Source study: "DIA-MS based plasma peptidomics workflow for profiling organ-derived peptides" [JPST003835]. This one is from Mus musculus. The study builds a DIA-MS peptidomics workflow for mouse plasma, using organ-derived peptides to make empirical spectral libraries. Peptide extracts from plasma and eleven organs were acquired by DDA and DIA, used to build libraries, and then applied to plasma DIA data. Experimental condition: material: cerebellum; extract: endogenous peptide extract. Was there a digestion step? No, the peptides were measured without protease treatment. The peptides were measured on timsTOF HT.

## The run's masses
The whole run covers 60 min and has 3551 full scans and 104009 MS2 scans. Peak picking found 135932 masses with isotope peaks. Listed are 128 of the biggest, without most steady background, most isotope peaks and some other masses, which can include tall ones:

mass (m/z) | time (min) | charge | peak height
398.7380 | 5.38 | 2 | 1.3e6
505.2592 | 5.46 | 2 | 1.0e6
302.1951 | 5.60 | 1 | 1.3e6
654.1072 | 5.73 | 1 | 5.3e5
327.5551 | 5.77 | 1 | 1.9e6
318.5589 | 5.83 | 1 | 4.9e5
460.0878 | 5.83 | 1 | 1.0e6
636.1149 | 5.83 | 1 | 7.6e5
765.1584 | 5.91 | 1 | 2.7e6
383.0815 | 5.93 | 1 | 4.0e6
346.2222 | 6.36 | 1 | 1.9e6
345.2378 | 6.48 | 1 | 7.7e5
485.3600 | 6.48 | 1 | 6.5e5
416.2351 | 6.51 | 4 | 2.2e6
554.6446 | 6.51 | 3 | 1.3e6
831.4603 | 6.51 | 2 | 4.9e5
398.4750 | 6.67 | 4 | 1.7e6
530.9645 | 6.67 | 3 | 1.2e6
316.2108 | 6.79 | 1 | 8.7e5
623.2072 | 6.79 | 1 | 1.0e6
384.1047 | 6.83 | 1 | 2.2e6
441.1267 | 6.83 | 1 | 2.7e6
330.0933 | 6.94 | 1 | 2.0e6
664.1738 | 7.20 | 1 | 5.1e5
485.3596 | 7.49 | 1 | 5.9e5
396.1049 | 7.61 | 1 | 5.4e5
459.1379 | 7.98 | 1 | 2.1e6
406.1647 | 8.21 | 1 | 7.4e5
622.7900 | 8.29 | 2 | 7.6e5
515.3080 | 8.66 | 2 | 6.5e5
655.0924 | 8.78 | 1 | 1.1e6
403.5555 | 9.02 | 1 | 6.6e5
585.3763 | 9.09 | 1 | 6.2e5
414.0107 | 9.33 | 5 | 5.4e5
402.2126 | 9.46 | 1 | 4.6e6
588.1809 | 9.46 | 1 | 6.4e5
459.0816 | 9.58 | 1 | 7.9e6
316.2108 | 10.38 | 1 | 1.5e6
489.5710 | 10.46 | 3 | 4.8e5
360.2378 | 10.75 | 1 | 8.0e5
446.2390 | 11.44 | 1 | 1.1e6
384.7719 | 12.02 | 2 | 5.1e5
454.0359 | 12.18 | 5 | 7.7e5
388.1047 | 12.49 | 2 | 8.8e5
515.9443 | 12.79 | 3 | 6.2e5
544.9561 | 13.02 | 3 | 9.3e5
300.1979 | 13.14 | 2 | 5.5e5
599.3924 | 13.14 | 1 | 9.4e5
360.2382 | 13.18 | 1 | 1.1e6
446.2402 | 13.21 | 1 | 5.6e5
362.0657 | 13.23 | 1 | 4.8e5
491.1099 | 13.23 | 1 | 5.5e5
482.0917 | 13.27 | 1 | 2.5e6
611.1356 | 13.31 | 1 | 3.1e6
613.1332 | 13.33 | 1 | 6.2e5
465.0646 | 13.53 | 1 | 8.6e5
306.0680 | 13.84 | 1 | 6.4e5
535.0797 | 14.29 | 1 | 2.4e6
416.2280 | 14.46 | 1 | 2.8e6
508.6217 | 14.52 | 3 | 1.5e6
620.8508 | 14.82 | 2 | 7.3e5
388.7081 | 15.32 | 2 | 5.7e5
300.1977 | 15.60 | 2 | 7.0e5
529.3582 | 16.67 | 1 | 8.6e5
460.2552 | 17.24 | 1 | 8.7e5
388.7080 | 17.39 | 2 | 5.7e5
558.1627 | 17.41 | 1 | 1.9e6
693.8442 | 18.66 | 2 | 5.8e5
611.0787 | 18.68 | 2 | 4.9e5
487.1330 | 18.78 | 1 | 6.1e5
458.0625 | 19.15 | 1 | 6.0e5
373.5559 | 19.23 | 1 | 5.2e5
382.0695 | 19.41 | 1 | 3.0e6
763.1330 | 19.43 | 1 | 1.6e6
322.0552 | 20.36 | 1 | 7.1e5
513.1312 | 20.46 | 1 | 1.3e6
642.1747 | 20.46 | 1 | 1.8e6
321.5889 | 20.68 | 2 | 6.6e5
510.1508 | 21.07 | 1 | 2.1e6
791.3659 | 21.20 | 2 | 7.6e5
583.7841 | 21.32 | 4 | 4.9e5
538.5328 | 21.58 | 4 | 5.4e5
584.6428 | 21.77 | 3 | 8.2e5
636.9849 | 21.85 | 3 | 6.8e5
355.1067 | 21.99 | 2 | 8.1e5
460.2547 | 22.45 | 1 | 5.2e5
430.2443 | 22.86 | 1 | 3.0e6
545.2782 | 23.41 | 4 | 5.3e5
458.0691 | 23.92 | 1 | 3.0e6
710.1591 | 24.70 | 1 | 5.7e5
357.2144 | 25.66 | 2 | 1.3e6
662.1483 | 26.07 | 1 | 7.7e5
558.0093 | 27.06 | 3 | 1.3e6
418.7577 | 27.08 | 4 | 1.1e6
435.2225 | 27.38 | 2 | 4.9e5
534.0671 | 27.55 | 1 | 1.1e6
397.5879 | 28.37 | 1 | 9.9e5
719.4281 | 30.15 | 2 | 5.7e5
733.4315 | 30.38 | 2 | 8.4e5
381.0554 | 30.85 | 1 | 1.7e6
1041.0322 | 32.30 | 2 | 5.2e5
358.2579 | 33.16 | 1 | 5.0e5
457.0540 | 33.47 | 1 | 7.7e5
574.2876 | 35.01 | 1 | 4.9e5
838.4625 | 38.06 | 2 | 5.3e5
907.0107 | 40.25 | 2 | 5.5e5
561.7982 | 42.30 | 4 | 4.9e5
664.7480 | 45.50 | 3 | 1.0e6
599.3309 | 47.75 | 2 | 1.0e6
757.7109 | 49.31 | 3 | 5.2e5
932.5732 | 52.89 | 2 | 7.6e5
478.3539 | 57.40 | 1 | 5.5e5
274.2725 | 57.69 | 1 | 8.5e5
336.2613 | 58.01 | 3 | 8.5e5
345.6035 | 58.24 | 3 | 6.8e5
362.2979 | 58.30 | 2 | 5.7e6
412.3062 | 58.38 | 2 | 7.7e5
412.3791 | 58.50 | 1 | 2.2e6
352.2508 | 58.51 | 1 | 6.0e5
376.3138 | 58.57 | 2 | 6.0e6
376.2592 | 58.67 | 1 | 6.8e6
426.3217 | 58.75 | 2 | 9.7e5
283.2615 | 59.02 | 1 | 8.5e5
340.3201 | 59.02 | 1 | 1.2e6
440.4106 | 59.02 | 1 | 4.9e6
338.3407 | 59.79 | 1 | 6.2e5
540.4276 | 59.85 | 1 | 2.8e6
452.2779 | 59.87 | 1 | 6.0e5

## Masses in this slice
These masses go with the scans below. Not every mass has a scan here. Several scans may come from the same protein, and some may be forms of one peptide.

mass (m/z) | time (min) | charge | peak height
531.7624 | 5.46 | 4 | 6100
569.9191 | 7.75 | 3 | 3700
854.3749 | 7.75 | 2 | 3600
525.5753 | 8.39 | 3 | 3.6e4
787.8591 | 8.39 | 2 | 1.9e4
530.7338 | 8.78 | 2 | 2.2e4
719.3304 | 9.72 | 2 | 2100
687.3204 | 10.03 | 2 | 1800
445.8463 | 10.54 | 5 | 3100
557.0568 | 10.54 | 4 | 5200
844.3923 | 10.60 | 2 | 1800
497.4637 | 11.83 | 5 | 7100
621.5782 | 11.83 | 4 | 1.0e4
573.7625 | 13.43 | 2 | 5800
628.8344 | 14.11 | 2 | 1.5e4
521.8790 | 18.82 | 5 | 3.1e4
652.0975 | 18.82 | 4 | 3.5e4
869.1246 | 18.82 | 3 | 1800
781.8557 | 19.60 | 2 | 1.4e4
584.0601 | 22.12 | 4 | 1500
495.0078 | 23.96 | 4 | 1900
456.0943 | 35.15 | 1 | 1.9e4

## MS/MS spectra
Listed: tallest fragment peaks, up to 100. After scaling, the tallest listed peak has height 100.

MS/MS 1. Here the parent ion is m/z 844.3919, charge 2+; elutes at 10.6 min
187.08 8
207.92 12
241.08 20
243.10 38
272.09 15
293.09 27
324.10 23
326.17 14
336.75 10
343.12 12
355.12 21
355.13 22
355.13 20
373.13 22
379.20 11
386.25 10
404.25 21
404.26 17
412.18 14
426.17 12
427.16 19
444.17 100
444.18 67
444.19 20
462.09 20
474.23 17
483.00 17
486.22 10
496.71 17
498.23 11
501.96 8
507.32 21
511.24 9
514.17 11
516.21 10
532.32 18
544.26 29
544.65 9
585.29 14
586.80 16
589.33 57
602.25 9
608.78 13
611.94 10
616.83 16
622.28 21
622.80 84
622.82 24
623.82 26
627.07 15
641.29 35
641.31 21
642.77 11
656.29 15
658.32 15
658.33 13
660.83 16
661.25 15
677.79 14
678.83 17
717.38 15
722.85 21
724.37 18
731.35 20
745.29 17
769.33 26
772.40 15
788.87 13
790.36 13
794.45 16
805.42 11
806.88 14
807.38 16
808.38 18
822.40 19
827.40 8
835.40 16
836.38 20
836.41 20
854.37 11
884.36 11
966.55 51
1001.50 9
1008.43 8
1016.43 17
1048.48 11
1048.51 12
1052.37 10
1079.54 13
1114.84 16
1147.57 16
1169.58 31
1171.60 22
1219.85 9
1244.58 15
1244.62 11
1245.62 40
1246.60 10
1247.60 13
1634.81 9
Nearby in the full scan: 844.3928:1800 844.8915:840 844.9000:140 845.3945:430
Peak identities:
y4: 404.25
y5: 532.32
y6: 589.33
y7: 717.38
y10: 1048.48
y11: 1147.57
y12: 1244.62
y12++: 622.80
y13++: 658.33
b4: 373.13
b5: 444.17
b8: 769.33
b9: 884.36
b16++: 806.88
y4-H2O: 386.25
b4-H2O: 355.13
b5-H2O: 426.17
b7-H2O: 622.28
precursor-H2O++: 835.40
internal PVE: 326.17
internal PVEDSQ: 656.29
b16++ isotope: 807.38
Call: EDAGAPVEDSQGQTKVG
Conf.: 99%
Source protein: Secretogranin-1 (Chgb, P16014)

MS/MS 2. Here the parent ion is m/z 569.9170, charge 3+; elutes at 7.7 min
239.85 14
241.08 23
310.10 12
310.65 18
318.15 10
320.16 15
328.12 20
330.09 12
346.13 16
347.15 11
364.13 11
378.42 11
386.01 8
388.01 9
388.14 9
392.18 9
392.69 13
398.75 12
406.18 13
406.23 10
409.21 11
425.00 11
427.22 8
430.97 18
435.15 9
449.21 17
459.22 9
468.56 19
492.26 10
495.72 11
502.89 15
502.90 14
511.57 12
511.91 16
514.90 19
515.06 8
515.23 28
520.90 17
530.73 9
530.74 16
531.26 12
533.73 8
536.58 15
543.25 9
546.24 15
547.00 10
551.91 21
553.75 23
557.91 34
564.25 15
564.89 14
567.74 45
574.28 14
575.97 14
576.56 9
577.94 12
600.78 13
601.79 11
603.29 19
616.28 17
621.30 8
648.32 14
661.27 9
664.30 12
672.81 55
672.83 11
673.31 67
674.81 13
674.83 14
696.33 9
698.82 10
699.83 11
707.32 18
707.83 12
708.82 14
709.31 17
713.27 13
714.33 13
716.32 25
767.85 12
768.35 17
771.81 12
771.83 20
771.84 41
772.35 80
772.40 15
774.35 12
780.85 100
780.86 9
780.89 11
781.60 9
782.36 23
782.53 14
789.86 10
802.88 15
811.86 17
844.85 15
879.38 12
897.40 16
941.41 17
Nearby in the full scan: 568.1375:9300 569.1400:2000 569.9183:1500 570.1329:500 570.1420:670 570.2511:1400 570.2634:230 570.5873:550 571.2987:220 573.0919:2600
Peak identities:
y3: 364.13
y5: 574.28
y7: 768.35
y8: 897.40
y8++: 449.21
y9++: 530.74
y14++: 782.36
b8++: 406.18
b11++: 567.74
b12++: 616.28
b13++: 672.81
b14++: 716.32
b15++: 780.85
y3-H2O: 346.13
y8-H2O: 879.38
y12-NH3++: 673.31
b6-H2O: 543.25
b13-NH3++: 664.30
b14-H2O++: 707.32
b15-H2O++: 771.84
b15-NH3++: 772.35
precursor-NH3+++: 564.25
internal PLSE: 427.22
Call: SGSNKSSYEGHPLSEE
Conf.: 90%
Source protein: Secretogranin-1 (Chgb, P16014)

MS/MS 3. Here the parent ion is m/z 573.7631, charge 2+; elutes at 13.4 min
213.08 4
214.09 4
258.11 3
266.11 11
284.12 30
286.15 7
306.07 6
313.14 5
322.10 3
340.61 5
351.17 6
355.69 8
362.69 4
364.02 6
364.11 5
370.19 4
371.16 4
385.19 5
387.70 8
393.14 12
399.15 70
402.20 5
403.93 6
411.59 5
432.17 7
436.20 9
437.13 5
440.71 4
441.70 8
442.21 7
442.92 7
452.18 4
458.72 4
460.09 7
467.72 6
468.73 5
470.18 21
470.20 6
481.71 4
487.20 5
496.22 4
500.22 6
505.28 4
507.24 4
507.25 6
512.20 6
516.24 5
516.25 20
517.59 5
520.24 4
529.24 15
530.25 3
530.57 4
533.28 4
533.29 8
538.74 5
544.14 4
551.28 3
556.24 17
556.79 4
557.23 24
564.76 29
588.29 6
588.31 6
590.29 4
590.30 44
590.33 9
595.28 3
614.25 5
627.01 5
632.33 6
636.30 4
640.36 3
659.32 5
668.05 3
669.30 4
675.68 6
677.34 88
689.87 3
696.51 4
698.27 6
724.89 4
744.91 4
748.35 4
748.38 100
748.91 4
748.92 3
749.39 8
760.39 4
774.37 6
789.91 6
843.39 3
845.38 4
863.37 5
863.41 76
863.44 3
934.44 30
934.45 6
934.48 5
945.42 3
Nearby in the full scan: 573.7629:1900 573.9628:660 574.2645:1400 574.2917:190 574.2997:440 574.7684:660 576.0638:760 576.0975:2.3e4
Peak identities:
y4: 533.28
y5: 590.30
y6: 677.34
y7: 748.38
y8: 863.41
y9: 934.44
y9++: 467.72
y10++: 516.25
b3: 284.12
b4: 399.15
b5: 470.18
b6: 557.23
b7: 614.25
b9++: 436.20
b10++: 529.24
y6-H2O: 659.32
y8-H2O: 845.38
y9-H2O++: 458.72
y10-H2O++: 507.24
b3-H2O: 266.11
b5-H2O: 452.18
b10-H2O++: 520.24
precursor-H2O++: 564.76
Call: DPADASGTRWA
Conf.: 99%
Source protein: Secretogranin-1 (Chgb, P16014)

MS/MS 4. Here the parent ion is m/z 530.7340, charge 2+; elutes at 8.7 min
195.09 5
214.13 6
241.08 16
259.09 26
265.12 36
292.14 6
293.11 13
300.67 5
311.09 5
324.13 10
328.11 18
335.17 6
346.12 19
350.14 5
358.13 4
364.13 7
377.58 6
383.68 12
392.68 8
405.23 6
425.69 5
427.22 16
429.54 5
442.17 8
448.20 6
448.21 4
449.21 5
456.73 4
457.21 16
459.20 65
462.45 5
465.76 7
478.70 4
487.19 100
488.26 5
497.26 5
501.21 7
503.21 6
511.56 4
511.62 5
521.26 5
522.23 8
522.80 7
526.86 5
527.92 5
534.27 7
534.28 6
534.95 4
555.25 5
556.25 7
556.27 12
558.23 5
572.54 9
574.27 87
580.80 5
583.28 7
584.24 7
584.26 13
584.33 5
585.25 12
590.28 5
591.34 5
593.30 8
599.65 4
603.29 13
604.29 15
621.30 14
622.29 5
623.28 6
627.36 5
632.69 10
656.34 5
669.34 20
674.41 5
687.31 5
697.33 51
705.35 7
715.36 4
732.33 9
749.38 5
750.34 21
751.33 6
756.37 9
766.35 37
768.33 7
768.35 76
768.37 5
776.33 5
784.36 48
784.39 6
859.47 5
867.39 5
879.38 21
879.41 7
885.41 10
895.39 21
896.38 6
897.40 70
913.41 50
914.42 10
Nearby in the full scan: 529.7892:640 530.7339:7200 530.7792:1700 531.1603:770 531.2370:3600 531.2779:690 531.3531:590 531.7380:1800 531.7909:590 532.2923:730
Against scan 2, the neutral mass is about 647.28 Da lighter. Shared peaks include scan 2's y3, y5, y7 and y8. Shifted by that mass, divided by the ion's charge: that scan's b14++ to 392.68 (b7++ here), b15++ to 457.21 (b8++ here).
Peak identities:
y3: 364.13
y5: 574.27
y7: 768.35
y8: 897.40
b2: 293.11
b3: 350.14
b4: 487.19
b5: 584.24
b6: 697.33
b7: 784.36
b7++: 392.68
b8: 913.41
b8++: 457.21
y2-H2O: 259.09
y3-H2O: 346.12
y5-H2O: 556.27
y7-H2O: 750.34
y8-H2O: 879.38
b7-H2O: 766.35
b7-H2O++: 383.68
b8-H2O: 895.39
b8-H2O++: 448.20
a2: 265.12
a4: 459.20
a5: 556.25
a7: 756.37
a8: 885.41
precursor-NH3++: 522.23
internal GH: 195.09
internal GHPL: 405.23
internal PLSE: 427.22
Call: YEGHPLSEE
Conf.: 99%
Source protein: Secretogranin-1 (Chgb, P16014)

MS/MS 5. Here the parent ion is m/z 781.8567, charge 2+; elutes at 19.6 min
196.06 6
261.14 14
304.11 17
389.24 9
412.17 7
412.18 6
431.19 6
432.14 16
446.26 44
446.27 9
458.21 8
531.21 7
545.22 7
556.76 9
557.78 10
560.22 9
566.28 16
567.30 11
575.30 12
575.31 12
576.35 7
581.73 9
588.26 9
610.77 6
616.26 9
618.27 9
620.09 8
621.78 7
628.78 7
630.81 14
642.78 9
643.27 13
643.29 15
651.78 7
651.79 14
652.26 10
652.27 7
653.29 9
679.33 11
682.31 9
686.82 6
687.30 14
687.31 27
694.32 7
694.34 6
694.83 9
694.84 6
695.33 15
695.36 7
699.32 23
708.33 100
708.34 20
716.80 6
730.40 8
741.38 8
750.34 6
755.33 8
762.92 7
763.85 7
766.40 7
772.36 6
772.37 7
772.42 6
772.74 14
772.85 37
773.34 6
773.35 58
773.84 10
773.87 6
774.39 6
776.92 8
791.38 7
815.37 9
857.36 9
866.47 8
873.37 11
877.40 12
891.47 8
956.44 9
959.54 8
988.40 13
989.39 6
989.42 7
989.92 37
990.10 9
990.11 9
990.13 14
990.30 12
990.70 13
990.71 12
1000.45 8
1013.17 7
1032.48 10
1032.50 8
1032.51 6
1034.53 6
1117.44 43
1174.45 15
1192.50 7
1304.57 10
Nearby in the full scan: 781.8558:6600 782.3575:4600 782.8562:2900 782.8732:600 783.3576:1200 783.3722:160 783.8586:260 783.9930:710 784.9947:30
Peak identities: no assignments
Call: no peptide assigned

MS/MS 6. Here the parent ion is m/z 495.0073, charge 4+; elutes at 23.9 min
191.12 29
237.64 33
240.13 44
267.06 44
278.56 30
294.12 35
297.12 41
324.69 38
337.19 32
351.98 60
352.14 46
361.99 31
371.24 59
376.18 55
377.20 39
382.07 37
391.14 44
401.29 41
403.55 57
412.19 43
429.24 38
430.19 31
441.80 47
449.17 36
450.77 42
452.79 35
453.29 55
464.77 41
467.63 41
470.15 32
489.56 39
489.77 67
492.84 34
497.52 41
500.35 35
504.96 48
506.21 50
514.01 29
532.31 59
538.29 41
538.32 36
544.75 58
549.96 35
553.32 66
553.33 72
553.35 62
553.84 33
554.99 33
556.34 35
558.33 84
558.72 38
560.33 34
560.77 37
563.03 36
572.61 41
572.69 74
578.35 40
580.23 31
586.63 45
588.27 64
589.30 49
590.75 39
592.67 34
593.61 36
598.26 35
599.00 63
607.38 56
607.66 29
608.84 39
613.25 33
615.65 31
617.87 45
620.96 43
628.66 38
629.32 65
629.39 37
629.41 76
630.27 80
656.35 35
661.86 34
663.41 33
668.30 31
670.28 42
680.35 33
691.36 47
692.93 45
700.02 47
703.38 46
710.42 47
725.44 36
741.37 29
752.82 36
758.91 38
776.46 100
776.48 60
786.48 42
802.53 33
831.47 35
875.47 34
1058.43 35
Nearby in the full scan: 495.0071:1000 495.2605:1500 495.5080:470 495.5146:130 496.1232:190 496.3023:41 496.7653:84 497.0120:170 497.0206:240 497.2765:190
Peak identities:
y3: 401.29
y4: 500.35
y5: 629.39
y6: 776.46
y7++: 452.79
y9++: 553.32
b6: 630.27
Call: GEEKGENQNSKFEVRLL
Conf.: 90%
Source protein: Secretogranin-1 (Chgb, P16014)

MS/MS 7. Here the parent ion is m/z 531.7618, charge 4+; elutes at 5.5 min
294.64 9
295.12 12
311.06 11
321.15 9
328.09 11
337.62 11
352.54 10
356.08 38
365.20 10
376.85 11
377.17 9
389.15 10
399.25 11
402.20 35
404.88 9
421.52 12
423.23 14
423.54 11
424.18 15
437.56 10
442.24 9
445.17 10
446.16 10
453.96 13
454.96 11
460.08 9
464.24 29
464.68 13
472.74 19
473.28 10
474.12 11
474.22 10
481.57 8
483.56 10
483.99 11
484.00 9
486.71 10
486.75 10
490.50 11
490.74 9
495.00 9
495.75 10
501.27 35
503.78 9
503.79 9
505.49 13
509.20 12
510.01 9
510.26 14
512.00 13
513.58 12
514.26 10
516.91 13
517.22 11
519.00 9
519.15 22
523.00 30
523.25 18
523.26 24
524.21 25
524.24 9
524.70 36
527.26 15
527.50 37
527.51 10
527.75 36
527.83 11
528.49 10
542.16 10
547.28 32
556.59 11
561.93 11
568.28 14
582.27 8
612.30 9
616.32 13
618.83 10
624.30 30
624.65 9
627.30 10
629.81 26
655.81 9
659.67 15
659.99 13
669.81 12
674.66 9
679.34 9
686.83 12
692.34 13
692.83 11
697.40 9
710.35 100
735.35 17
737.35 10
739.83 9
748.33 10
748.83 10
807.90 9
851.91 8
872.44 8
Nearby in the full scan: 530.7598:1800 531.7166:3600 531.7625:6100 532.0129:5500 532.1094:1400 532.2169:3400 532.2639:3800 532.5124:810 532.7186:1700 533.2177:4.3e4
Peak identities:
y2: 295.12
y3: 423.23
y4: 510.26
y5: 624.30
y13++: 748.33
y17++++: 495.75
b4: 402.20
b5: 501.27
b9++: 472.74
b12++: 629.81
b13++: 686.83
b15++: 807.90
b18+++: 659.67
y6-NH3: 735.35
y10-NH3++: 582.27
y13-NH3++: 739.83
a5: 473.28
precursor-H2O++++: 527.26
precursor-NH3++++: 527.50
precursor-NH3++++ isotope: 527.75
y13++ isotope: 748.83
Call: SGKEVKGEEKGENQNSKFE
Conf.: 99%
Source protein: Secretogranin-1 (Chgb, P16014)

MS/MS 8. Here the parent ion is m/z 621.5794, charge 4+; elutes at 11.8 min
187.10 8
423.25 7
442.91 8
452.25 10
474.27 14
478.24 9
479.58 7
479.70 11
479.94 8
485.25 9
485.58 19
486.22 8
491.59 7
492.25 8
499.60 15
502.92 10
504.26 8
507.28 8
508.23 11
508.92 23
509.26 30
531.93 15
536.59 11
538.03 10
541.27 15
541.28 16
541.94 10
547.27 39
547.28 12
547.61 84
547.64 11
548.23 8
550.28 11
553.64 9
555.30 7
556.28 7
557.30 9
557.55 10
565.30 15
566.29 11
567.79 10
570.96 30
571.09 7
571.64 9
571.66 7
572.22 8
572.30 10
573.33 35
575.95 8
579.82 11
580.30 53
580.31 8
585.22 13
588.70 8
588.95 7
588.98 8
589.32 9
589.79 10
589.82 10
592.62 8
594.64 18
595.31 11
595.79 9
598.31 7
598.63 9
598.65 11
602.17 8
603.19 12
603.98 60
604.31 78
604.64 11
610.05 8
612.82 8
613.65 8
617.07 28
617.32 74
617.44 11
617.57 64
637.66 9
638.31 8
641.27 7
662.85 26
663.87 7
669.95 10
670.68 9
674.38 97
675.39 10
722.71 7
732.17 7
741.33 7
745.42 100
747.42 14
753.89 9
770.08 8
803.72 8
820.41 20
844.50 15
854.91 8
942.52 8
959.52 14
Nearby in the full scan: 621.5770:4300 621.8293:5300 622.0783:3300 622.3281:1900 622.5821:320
Peak identities:
y4: 474.27
y5: 573.33
y6: 674.38
y7: 745.42
y8: 844.50
y9: 959.52
y11++: 580.30
b9++: 555.30
b11++: 662.85
b12+++: 485.25
b13+++: 508.92
b14++: 820.41
b14+++: 547.27
b16+++: 603.98
b17+++: 637.66
b18+++: 670.68
b19+++: 722.71
b10-H2O++: 589.79
b13-H2O++: 753.89
precursor-H2O++++: 617.07
precursor-NH3++++: 617.32
b16+++ isotope: 604.31
precursor-NH3++++ isotope: 617.57
Call: EERRPSPKESKEADVATVRLGE
Conf.: 90%
Source protein: Secretogranin-1 (Chgb, P16014)

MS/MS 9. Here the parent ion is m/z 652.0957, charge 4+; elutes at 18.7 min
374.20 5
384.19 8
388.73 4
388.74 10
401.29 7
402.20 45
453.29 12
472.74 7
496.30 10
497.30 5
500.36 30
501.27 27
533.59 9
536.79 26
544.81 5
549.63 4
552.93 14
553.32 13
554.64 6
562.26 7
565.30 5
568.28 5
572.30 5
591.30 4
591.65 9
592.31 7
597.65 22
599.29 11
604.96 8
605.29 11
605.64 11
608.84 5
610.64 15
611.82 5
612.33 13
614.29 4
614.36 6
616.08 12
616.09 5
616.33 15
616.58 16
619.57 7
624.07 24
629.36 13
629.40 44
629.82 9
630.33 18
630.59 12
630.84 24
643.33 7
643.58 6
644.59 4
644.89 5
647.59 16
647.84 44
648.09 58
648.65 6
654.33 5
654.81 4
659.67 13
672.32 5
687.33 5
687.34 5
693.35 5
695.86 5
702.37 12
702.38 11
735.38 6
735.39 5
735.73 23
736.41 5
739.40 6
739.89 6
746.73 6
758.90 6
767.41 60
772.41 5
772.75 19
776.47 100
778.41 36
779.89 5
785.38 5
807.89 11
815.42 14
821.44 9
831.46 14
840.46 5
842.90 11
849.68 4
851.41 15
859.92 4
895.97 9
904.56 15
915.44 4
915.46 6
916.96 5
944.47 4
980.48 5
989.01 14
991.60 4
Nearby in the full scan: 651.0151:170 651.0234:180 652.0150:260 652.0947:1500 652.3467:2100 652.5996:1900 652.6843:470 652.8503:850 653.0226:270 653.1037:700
Against scan 7, the neutral mass is about 481.34 Da heavier. The peaks in common include scan 7's b4, b5, b9++, b12++, b15++ and b18+++. Shifted by that mass: that scan's y2 to 776.47 (y6 here), y3 to 904.56 (y7 here), y4 to 991.60 (y8 here).
Peak identities:
y3: 401.29
y4: 500.36
y5: 629.40
y6: 776.47
y6++: 388.74
y7: 904.56
y8: 991.60
y8++: 496.30
y9++: 553.32
y13++: 767.41
y14++: 831.46
y14+++: 554.64
y15++: 895.97
y15+++: 597.65
y18+++: 702.37
y19+++: 735.39
y20+++: 778.41
y22++++: 630.33
b4: 402.20
b5: 501.27
b6: 629.36
b8: 815.42
b9: 944.47
b9++: 472.74
b10++: 536.79
b11++: 565.30
b12++: 629.82
b15++: 807.89
b16++: 851.41
b17++: 915.46
b17+++: 610.64
b18+++: 659.67
y9-NH3++: 544.81
y10-NH3++: 608.84
y13-NH3++: 758.90
b4-H2O: 384.19
b16-NH3++: 842.90
b18-NH3++: 980.48
precursor-H2O++++: 647.59
precursor-NH3++++: 647.84
y22++++ isotope: 630.59
y22++++ 2nd isotope: 630.84
precursor-NH3++++ isotope: 648.09
Call: SGKEVKGEEKGENQNSKFEVRLL
Conf.: 99%
Source protein: Secretogranin-1 (Chgb, P16014)

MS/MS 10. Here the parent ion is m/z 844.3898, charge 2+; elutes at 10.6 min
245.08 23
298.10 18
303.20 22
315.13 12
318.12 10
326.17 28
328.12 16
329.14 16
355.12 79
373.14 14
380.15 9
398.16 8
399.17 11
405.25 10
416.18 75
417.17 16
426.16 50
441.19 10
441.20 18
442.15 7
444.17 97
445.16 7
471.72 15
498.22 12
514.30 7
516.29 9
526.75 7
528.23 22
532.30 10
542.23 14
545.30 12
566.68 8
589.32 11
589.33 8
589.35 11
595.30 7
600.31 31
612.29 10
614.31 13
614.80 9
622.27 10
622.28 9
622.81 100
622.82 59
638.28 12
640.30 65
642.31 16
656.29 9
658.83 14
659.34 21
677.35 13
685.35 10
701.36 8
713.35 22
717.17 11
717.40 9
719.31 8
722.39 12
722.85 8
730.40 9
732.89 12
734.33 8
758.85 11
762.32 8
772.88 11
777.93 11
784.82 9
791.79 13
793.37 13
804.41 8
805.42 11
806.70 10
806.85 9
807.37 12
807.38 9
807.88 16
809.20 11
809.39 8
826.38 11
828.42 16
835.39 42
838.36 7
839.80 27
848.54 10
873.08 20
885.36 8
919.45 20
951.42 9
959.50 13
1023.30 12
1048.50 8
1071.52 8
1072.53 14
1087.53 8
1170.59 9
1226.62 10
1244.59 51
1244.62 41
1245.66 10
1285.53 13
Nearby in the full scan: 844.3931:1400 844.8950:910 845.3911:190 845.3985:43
Same precursor as scan 1 and at about the same time. The peaks in common include scan 1's b4, b5, y6, y7, y10, y12 and y12++.
Peak identities:
y3: 303.20
y5: 532.30
y6: 589.33
y7: 717.40
y8: 804.41
y9: 919.45
y10: 1048.50
y12: 1244.62
y12++: 622.81
b2: 245.08
b4: 373.14
b5: 444.17
b7: 640.30
y5-H2O: 514.30
y12-H2O: 1226.62
y15-H2O++: 713.35
b4-H2O: 355.12
b5-H2O: 426.16
b7-H2O: 622.28
a5: 416.18
precursor-H2O++: 835.39
internal PVE: 326.17
internal PVED: 441.20
internal PVEDSQ: 656.29
Call: EDAGAPVEDSQGQTKVG
Conf.: 99%
Source protein: Secretogranin-1 (Chgb, P16014)

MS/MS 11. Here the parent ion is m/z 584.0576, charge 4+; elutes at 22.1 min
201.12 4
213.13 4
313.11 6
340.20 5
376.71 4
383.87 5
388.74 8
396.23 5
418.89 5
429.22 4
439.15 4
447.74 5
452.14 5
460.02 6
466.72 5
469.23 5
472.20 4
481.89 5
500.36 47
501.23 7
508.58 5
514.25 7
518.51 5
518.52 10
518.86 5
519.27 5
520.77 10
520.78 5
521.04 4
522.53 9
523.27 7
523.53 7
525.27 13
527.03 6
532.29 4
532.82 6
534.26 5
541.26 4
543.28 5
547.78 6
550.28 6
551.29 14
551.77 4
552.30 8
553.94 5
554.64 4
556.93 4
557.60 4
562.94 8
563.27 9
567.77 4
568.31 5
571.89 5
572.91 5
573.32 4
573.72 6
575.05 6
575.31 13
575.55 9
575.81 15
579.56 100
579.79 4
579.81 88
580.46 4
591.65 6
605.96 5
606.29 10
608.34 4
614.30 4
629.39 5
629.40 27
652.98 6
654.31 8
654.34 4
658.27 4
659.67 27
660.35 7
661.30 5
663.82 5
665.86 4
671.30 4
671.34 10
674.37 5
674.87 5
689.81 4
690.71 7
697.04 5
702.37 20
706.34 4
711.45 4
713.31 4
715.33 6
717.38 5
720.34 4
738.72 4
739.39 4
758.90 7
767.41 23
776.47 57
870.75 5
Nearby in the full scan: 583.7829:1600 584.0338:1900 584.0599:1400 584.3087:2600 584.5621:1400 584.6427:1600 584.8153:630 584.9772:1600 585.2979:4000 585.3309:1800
Against scan 9, this peptide measures about 272.15 Da lighter. Recurring here: scan 9's y4, y5, y6, y6++, y13++, y14+++ and y18+++. Moved by the same mass, divided by the ion's charge: scan 9's b8 to 543.28 (b5 here), b11++ to 429.22 (b8++ here), b16++ to 715.33 (b13++ here).
Peak identities:
y4: 500.36
y5: 629.40
y6: 776.47
y6++: 388.74
y11++: 674.37
y13++: 767.41
y14+++: 554.64
y17+++: 659.67
y18+++: 702.37
b5: 543.28
b8++: 429.22
b13++: 715.33
y10-H2O++: 608.34
y11-NH3++: 665.86
y13-NH3++: 758.90
b4-H2O: 396.23
b5-H2O: 525.27
b6-H2O: 654.31
b11-NH3++: 606.29
a2: 201.12
precursor-H2O++++: 579.56
precursor-NH3++++: 579.79
internal FEVR: 532.29
precursor-H2O++++ isotope: 579.81
y11++ isotope: 674.87
Call: EVKGEEKGENQNSKFEVRLL
Conf.: 99%
Source protein: Secretogranin-1 (Chgb, P16014)

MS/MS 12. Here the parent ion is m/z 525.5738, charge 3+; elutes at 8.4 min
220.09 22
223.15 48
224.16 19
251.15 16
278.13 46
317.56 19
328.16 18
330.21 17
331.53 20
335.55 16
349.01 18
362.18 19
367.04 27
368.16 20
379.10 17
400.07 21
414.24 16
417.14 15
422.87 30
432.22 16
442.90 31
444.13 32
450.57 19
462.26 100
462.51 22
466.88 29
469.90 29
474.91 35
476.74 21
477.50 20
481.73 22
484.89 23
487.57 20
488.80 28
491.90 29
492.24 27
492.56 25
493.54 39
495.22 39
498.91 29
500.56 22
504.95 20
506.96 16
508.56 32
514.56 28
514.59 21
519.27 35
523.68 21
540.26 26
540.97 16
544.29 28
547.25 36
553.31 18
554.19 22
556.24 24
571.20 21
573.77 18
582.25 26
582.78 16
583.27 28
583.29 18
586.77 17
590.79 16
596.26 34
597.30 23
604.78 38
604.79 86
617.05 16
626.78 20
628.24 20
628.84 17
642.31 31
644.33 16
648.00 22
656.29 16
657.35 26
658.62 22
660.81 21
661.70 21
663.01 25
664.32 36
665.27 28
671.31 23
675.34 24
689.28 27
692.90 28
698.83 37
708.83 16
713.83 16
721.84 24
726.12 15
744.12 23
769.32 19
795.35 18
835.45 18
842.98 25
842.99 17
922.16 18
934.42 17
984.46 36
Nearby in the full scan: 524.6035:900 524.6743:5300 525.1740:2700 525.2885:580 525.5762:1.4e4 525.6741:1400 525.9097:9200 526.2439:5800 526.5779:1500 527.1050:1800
Peak identities:
y2: 220.09
b2: 251.15
b4: 495.22
b5: 582.25
b11++: 604.78
b13++: 721.84
b3-H2O: 362.18
b11-NH3++: 596.26
a2: 223.15
Call: HIEDSGEKPNTFSN
Conf.: 90%
Source protein: Secretogranin-1 (Chgb, P16014)

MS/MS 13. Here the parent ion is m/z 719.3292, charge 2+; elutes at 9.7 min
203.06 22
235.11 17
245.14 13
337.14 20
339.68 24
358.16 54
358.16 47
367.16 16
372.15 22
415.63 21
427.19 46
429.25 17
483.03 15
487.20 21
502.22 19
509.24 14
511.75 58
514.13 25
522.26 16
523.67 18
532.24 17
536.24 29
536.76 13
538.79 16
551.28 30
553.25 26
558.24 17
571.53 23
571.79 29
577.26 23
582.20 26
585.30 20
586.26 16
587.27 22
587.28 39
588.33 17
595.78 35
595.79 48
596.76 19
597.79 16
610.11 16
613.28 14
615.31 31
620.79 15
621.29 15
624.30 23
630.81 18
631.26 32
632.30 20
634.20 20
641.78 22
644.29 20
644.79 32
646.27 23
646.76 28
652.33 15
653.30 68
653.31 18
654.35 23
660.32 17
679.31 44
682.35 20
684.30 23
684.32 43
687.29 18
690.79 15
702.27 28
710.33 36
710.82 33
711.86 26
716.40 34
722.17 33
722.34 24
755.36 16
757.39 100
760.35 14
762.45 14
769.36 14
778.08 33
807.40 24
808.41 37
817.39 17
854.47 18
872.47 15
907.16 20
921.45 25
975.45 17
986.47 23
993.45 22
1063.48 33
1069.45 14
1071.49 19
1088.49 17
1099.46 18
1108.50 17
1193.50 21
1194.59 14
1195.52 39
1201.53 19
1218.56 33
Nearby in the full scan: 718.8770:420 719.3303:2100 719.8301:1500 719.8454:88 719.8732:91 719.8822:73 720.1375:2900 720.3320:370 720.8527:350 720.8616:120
Against scan 12, the neutral mass is about 137.06 Da lighter. Shifted by that mass, divided by the ion's charge: that scan's b4 to 358.16 (b3 here), b11++ to 536.24 (b10++ here), b13++ to 653.30 (b12++ here).
Peak identities:
y3: 367.16
y6: 679.31
y7: 807.40
y9: 993.45
y11: 1195.52
b3: 358.16
b5: 502.22
b6: 631.26
b10: 1071.49
b10++: 536.24
b11: 1218.56
b12++: 653.30
y2-NH3: 203.06
y9-H2O: 975.45
y10-NH3: 1063.48
y10-NH3++: 532.24
b4-H2O: 427.19
b11-NH3: 1201.53
b12-H2O++: 644.29
b12-NH3++: 644.79
precursor-H2O++: 710.33
precursor-NH3++: 710.82
Call: IEDSGEKPNTFSN
Conf.: 99%
Source protein: Secretogranin-1 (Chgb, P16014)

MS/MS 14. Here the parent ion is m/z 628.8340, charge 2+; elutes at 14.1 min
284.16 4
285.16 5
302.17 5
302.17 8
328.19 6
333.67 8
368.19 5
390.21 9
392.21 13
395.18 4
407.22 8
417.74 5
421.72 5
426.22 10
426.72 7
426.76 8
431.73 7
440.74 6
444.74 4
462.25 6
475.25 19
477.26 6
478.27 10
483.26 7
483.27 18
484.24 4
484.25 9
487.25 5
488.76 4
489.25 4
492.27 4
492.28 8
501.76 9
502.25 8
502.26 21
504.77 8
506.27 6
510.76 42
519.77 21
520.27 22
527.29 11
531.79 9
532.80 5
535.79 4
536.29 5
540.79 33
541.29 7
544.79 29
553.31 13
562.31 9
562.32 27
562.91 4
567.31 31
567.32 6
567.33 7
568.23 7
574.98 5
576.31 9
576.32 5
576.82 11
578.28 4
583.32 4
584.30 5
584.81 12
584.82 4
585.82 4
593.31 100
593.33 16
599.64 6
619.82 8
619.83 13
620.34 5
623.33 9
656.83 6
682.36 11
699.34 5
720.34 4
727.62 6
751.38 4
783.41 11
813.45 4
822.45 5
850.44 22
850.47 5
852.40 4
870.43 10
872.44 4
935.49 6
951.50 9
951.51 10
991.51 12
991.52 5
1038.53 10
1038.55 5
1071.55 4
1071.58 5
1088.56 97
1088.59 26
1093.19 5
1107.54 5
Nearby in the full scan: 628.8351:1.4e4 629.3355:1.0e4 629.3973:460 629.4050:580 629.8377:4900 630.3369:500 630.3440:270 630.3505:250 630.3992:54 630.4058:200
Peak identities:
y4: 407.22
y10: 991.52
y11: 1088.56
y11++: 544.79
y12++: 593.31
b6: 536.29
b7: 623.33
b9: 850.44
b10: 951.50
b11: 1038.53
b11++: 519.77
b12++: 576.31
y10-H2O++: 487.25
y11-NH3: 1071.55
y11-H2O++: 535.79
y12-H2O++: 584.30
y12-NH3++: 584.81
b8-NH3: 720.34
b11-H2O++: 510.76
b12-H2O++: 567.31
a9: 822.45
precursor-H2O++: 619.83
internal ITS: 302.17
b11++ isotope: 520.27
Call: APPGGRSNITSLS
Conf.: 99%
Source protein: Dihydropyrimidinase-related protein 3 (Dpysl3, Q62188) (or a close relative)

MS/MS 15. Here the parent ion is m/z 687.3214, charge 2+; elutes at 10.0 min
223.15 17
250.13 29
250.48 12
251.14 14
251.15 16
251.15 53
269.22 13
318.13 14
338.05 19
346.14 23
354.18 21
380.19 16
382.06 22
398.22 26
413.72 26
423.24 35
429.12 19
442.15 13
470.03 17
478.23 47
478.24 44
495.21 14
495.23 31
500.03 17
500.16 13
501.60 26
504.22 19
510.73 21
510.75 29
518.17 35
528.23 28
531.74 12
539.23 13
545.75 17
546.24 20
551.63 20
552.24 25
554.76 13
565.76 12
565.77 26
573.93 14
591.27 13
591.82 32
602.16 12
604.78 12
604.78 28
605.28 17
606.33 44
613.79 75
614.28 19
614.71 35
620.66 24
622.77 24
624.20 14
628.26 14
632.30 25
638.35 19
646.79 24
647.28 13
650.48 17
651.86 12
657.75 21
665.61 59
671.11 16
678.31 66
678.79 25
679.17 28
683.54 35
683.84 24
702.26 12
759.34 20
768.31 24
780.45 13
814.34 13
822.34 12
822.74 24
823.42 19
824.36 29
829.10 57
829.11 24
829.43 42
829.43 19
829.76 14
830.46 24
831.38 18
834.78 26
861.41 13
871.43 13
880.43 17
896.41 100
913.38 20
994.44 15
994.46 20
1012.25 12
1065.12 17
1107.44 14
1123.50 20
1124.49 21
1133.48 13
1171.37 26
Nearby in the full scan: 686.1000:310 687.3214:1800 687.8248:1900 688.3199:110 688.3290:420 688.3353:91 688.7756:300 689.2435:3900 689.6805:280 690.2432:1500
Compared with scan 12, the neutral mass is about 201.07 Da lighter. Recurring here: scan 12's b2, b4 and b11++.
Peak identities:
y4: 478.23
y5: 606.33
y9: 994.44
y10: 1123.50
b2: 251.15
b3: 380.19
b4: 495.21
b7: 768.31
b8: 896.41
b11++: 604.78
y8-H2O: 861.41
b10-NH3++: 545.75
a2: 223.15
precursor-H2O++: 678.31
Call: HIEDSGEKPNTF
Conf.: 99%
Source protein: Secretogranin-1 (Chgb, P16014)

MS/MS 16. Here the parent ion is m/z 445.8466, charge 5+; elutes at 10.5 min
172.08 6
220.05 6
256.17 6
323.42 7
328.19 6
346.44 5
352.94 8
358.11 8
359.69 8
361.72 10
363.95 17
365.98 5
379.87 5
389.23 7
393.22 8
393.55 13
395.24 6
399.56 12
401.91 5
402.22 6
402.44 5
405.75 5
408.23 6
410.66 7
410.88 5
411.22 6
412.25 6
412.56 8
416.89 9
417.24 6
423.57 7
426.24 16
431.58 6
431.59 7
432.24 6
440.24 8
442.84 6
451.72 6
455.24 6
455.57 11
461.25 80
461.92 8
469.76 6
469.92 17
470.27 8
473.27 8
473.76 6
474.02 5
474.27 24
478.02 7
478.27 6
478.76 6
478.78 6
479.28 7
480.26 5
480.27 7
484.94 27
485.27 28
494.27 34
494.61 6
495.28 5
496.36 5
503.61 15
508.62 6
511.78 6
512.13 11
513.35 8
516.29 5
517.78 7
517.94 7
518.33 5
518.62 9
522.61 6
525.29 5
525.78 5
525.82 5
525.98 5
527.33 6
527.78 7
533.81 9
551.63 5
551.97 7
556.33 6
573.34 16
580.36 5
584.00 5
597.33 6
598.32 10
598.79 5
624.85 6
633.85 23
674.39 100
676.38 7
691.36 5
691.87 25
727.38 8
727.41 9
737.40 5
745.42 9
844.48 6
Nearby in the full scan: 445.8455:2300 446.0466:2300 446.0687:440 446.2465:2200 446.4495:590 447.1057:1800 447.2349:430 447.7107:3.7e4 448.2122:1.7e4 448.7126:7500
Compared with scan 8, the neutral mass is about 258.09 Da lighter. The peaks in common include scan 8's y4, y5, y6, y7 and y8. Shifted by that mass, divided by the ion's charge: scan 8's b9++ to 426.24 (b7++ here), b11++ to 533.81 (b9++ here), b14++ to 691.36 (b12++ here), b14+++ to 461.25 (b12+++ here), b16+++ to 517.94 (b14+++ here).
Peak identities:
y4: 474.27
y5: 573.34
y6: 674.39
y7: 745.42
y8: 844.48
y9++: 480.26
b6++: 361.72
b7++: 426.24
b8++: 469.76
b9++: 533.81
b10++: 598.32
b11++: 633.85
b12++: 691.36
b12+++: 461.25
b13+++: 494.27
b14+++: 517.94
b15+++: 551.63
y7-H2O: 727.41
b4-H2O: 479.28
b4-NH3: 480.27
b7-H2O++: 417.24
b9-NH3++: 525.29
b11-H2O++: 624.85
b15+++ isotope: 551.97
Call: RRPSPKESKEADVATVRLGE
Conf.: 99%
Source protein: Secretogranin-1 (Chgb, P16014)

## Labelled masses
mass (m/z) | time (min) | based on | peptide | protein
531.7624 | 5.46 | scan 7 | SGKEVKGEEKGENQNSKFE | Chgb
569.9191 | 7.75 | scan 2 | SGSNKSSYEGHPLSEE | Chgb
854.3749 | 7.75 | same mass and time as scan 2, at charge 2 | SGSNKSSYEGHPLSEE | Chgb
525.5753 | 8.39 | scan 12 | HIEDSGEKPNTFSN | Chgb
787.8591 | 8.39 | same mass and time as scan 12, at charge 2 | HIEDSGEKPNTFSN | Chgb
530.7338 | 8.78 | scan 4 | YEGHPLSEE | Chgb
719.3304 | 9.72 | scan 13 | IEDSGEKPNTFSN | Chgb
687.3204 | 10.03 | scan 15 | HIEDSGEKPNTF | Chgb
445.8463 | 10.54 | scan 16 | RRPSPKESKEADVATVRLGE | Chgb
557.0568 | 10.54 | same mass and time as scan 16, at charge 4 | RRPSPKESKEADVATVRLGE | Chgb
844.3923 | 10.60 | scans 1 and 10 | EDAGAPVEDSQGQTKVG | Chgb
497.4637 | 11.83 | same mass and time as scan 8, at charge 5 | EERRPSPKESKEADVATVRLGE | Chgb
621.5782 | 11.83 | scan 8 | EERRPSPKESKEADVATVRLGE | Chgb
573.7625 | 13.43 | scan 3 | DPADASGTRWA | Chgb
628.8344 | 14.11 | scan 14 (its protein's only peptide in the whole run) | APPGGRSNITSLS | Dpysl3 (or a close relative) (rests on one peptide)
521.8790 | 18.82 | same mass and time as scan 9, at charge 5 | SGKEVKGEEKGENQNSKFEVRLL | Chgb
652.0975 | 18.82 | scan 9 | SGKEVKGEEKGENQNSKFEVRLL | Chgb
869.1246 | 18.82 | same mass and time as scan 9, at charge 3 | SGKEVKGEEKGENQNSKFEVRLL | Chgb
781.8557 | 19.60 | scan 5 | unknown | -
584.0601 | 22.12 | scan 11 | EVKGEEKGENQNSKFEVRLL | Chgb
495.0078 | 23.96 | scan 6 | GEEKGENQNSKFEVRLL | Chgb
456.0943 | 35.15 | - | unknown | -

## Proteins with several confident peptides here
- Scans 1, 2, 3, 4, 6, 7, 8, 9, 10, 11, 12, 13, 15 and 16: 13 peptides of Secretogranin-1 (Chgb, P16014). These scans cover residues 64-86, 88-98, 102-118, 186-199 and 295-330 of its 677 residues.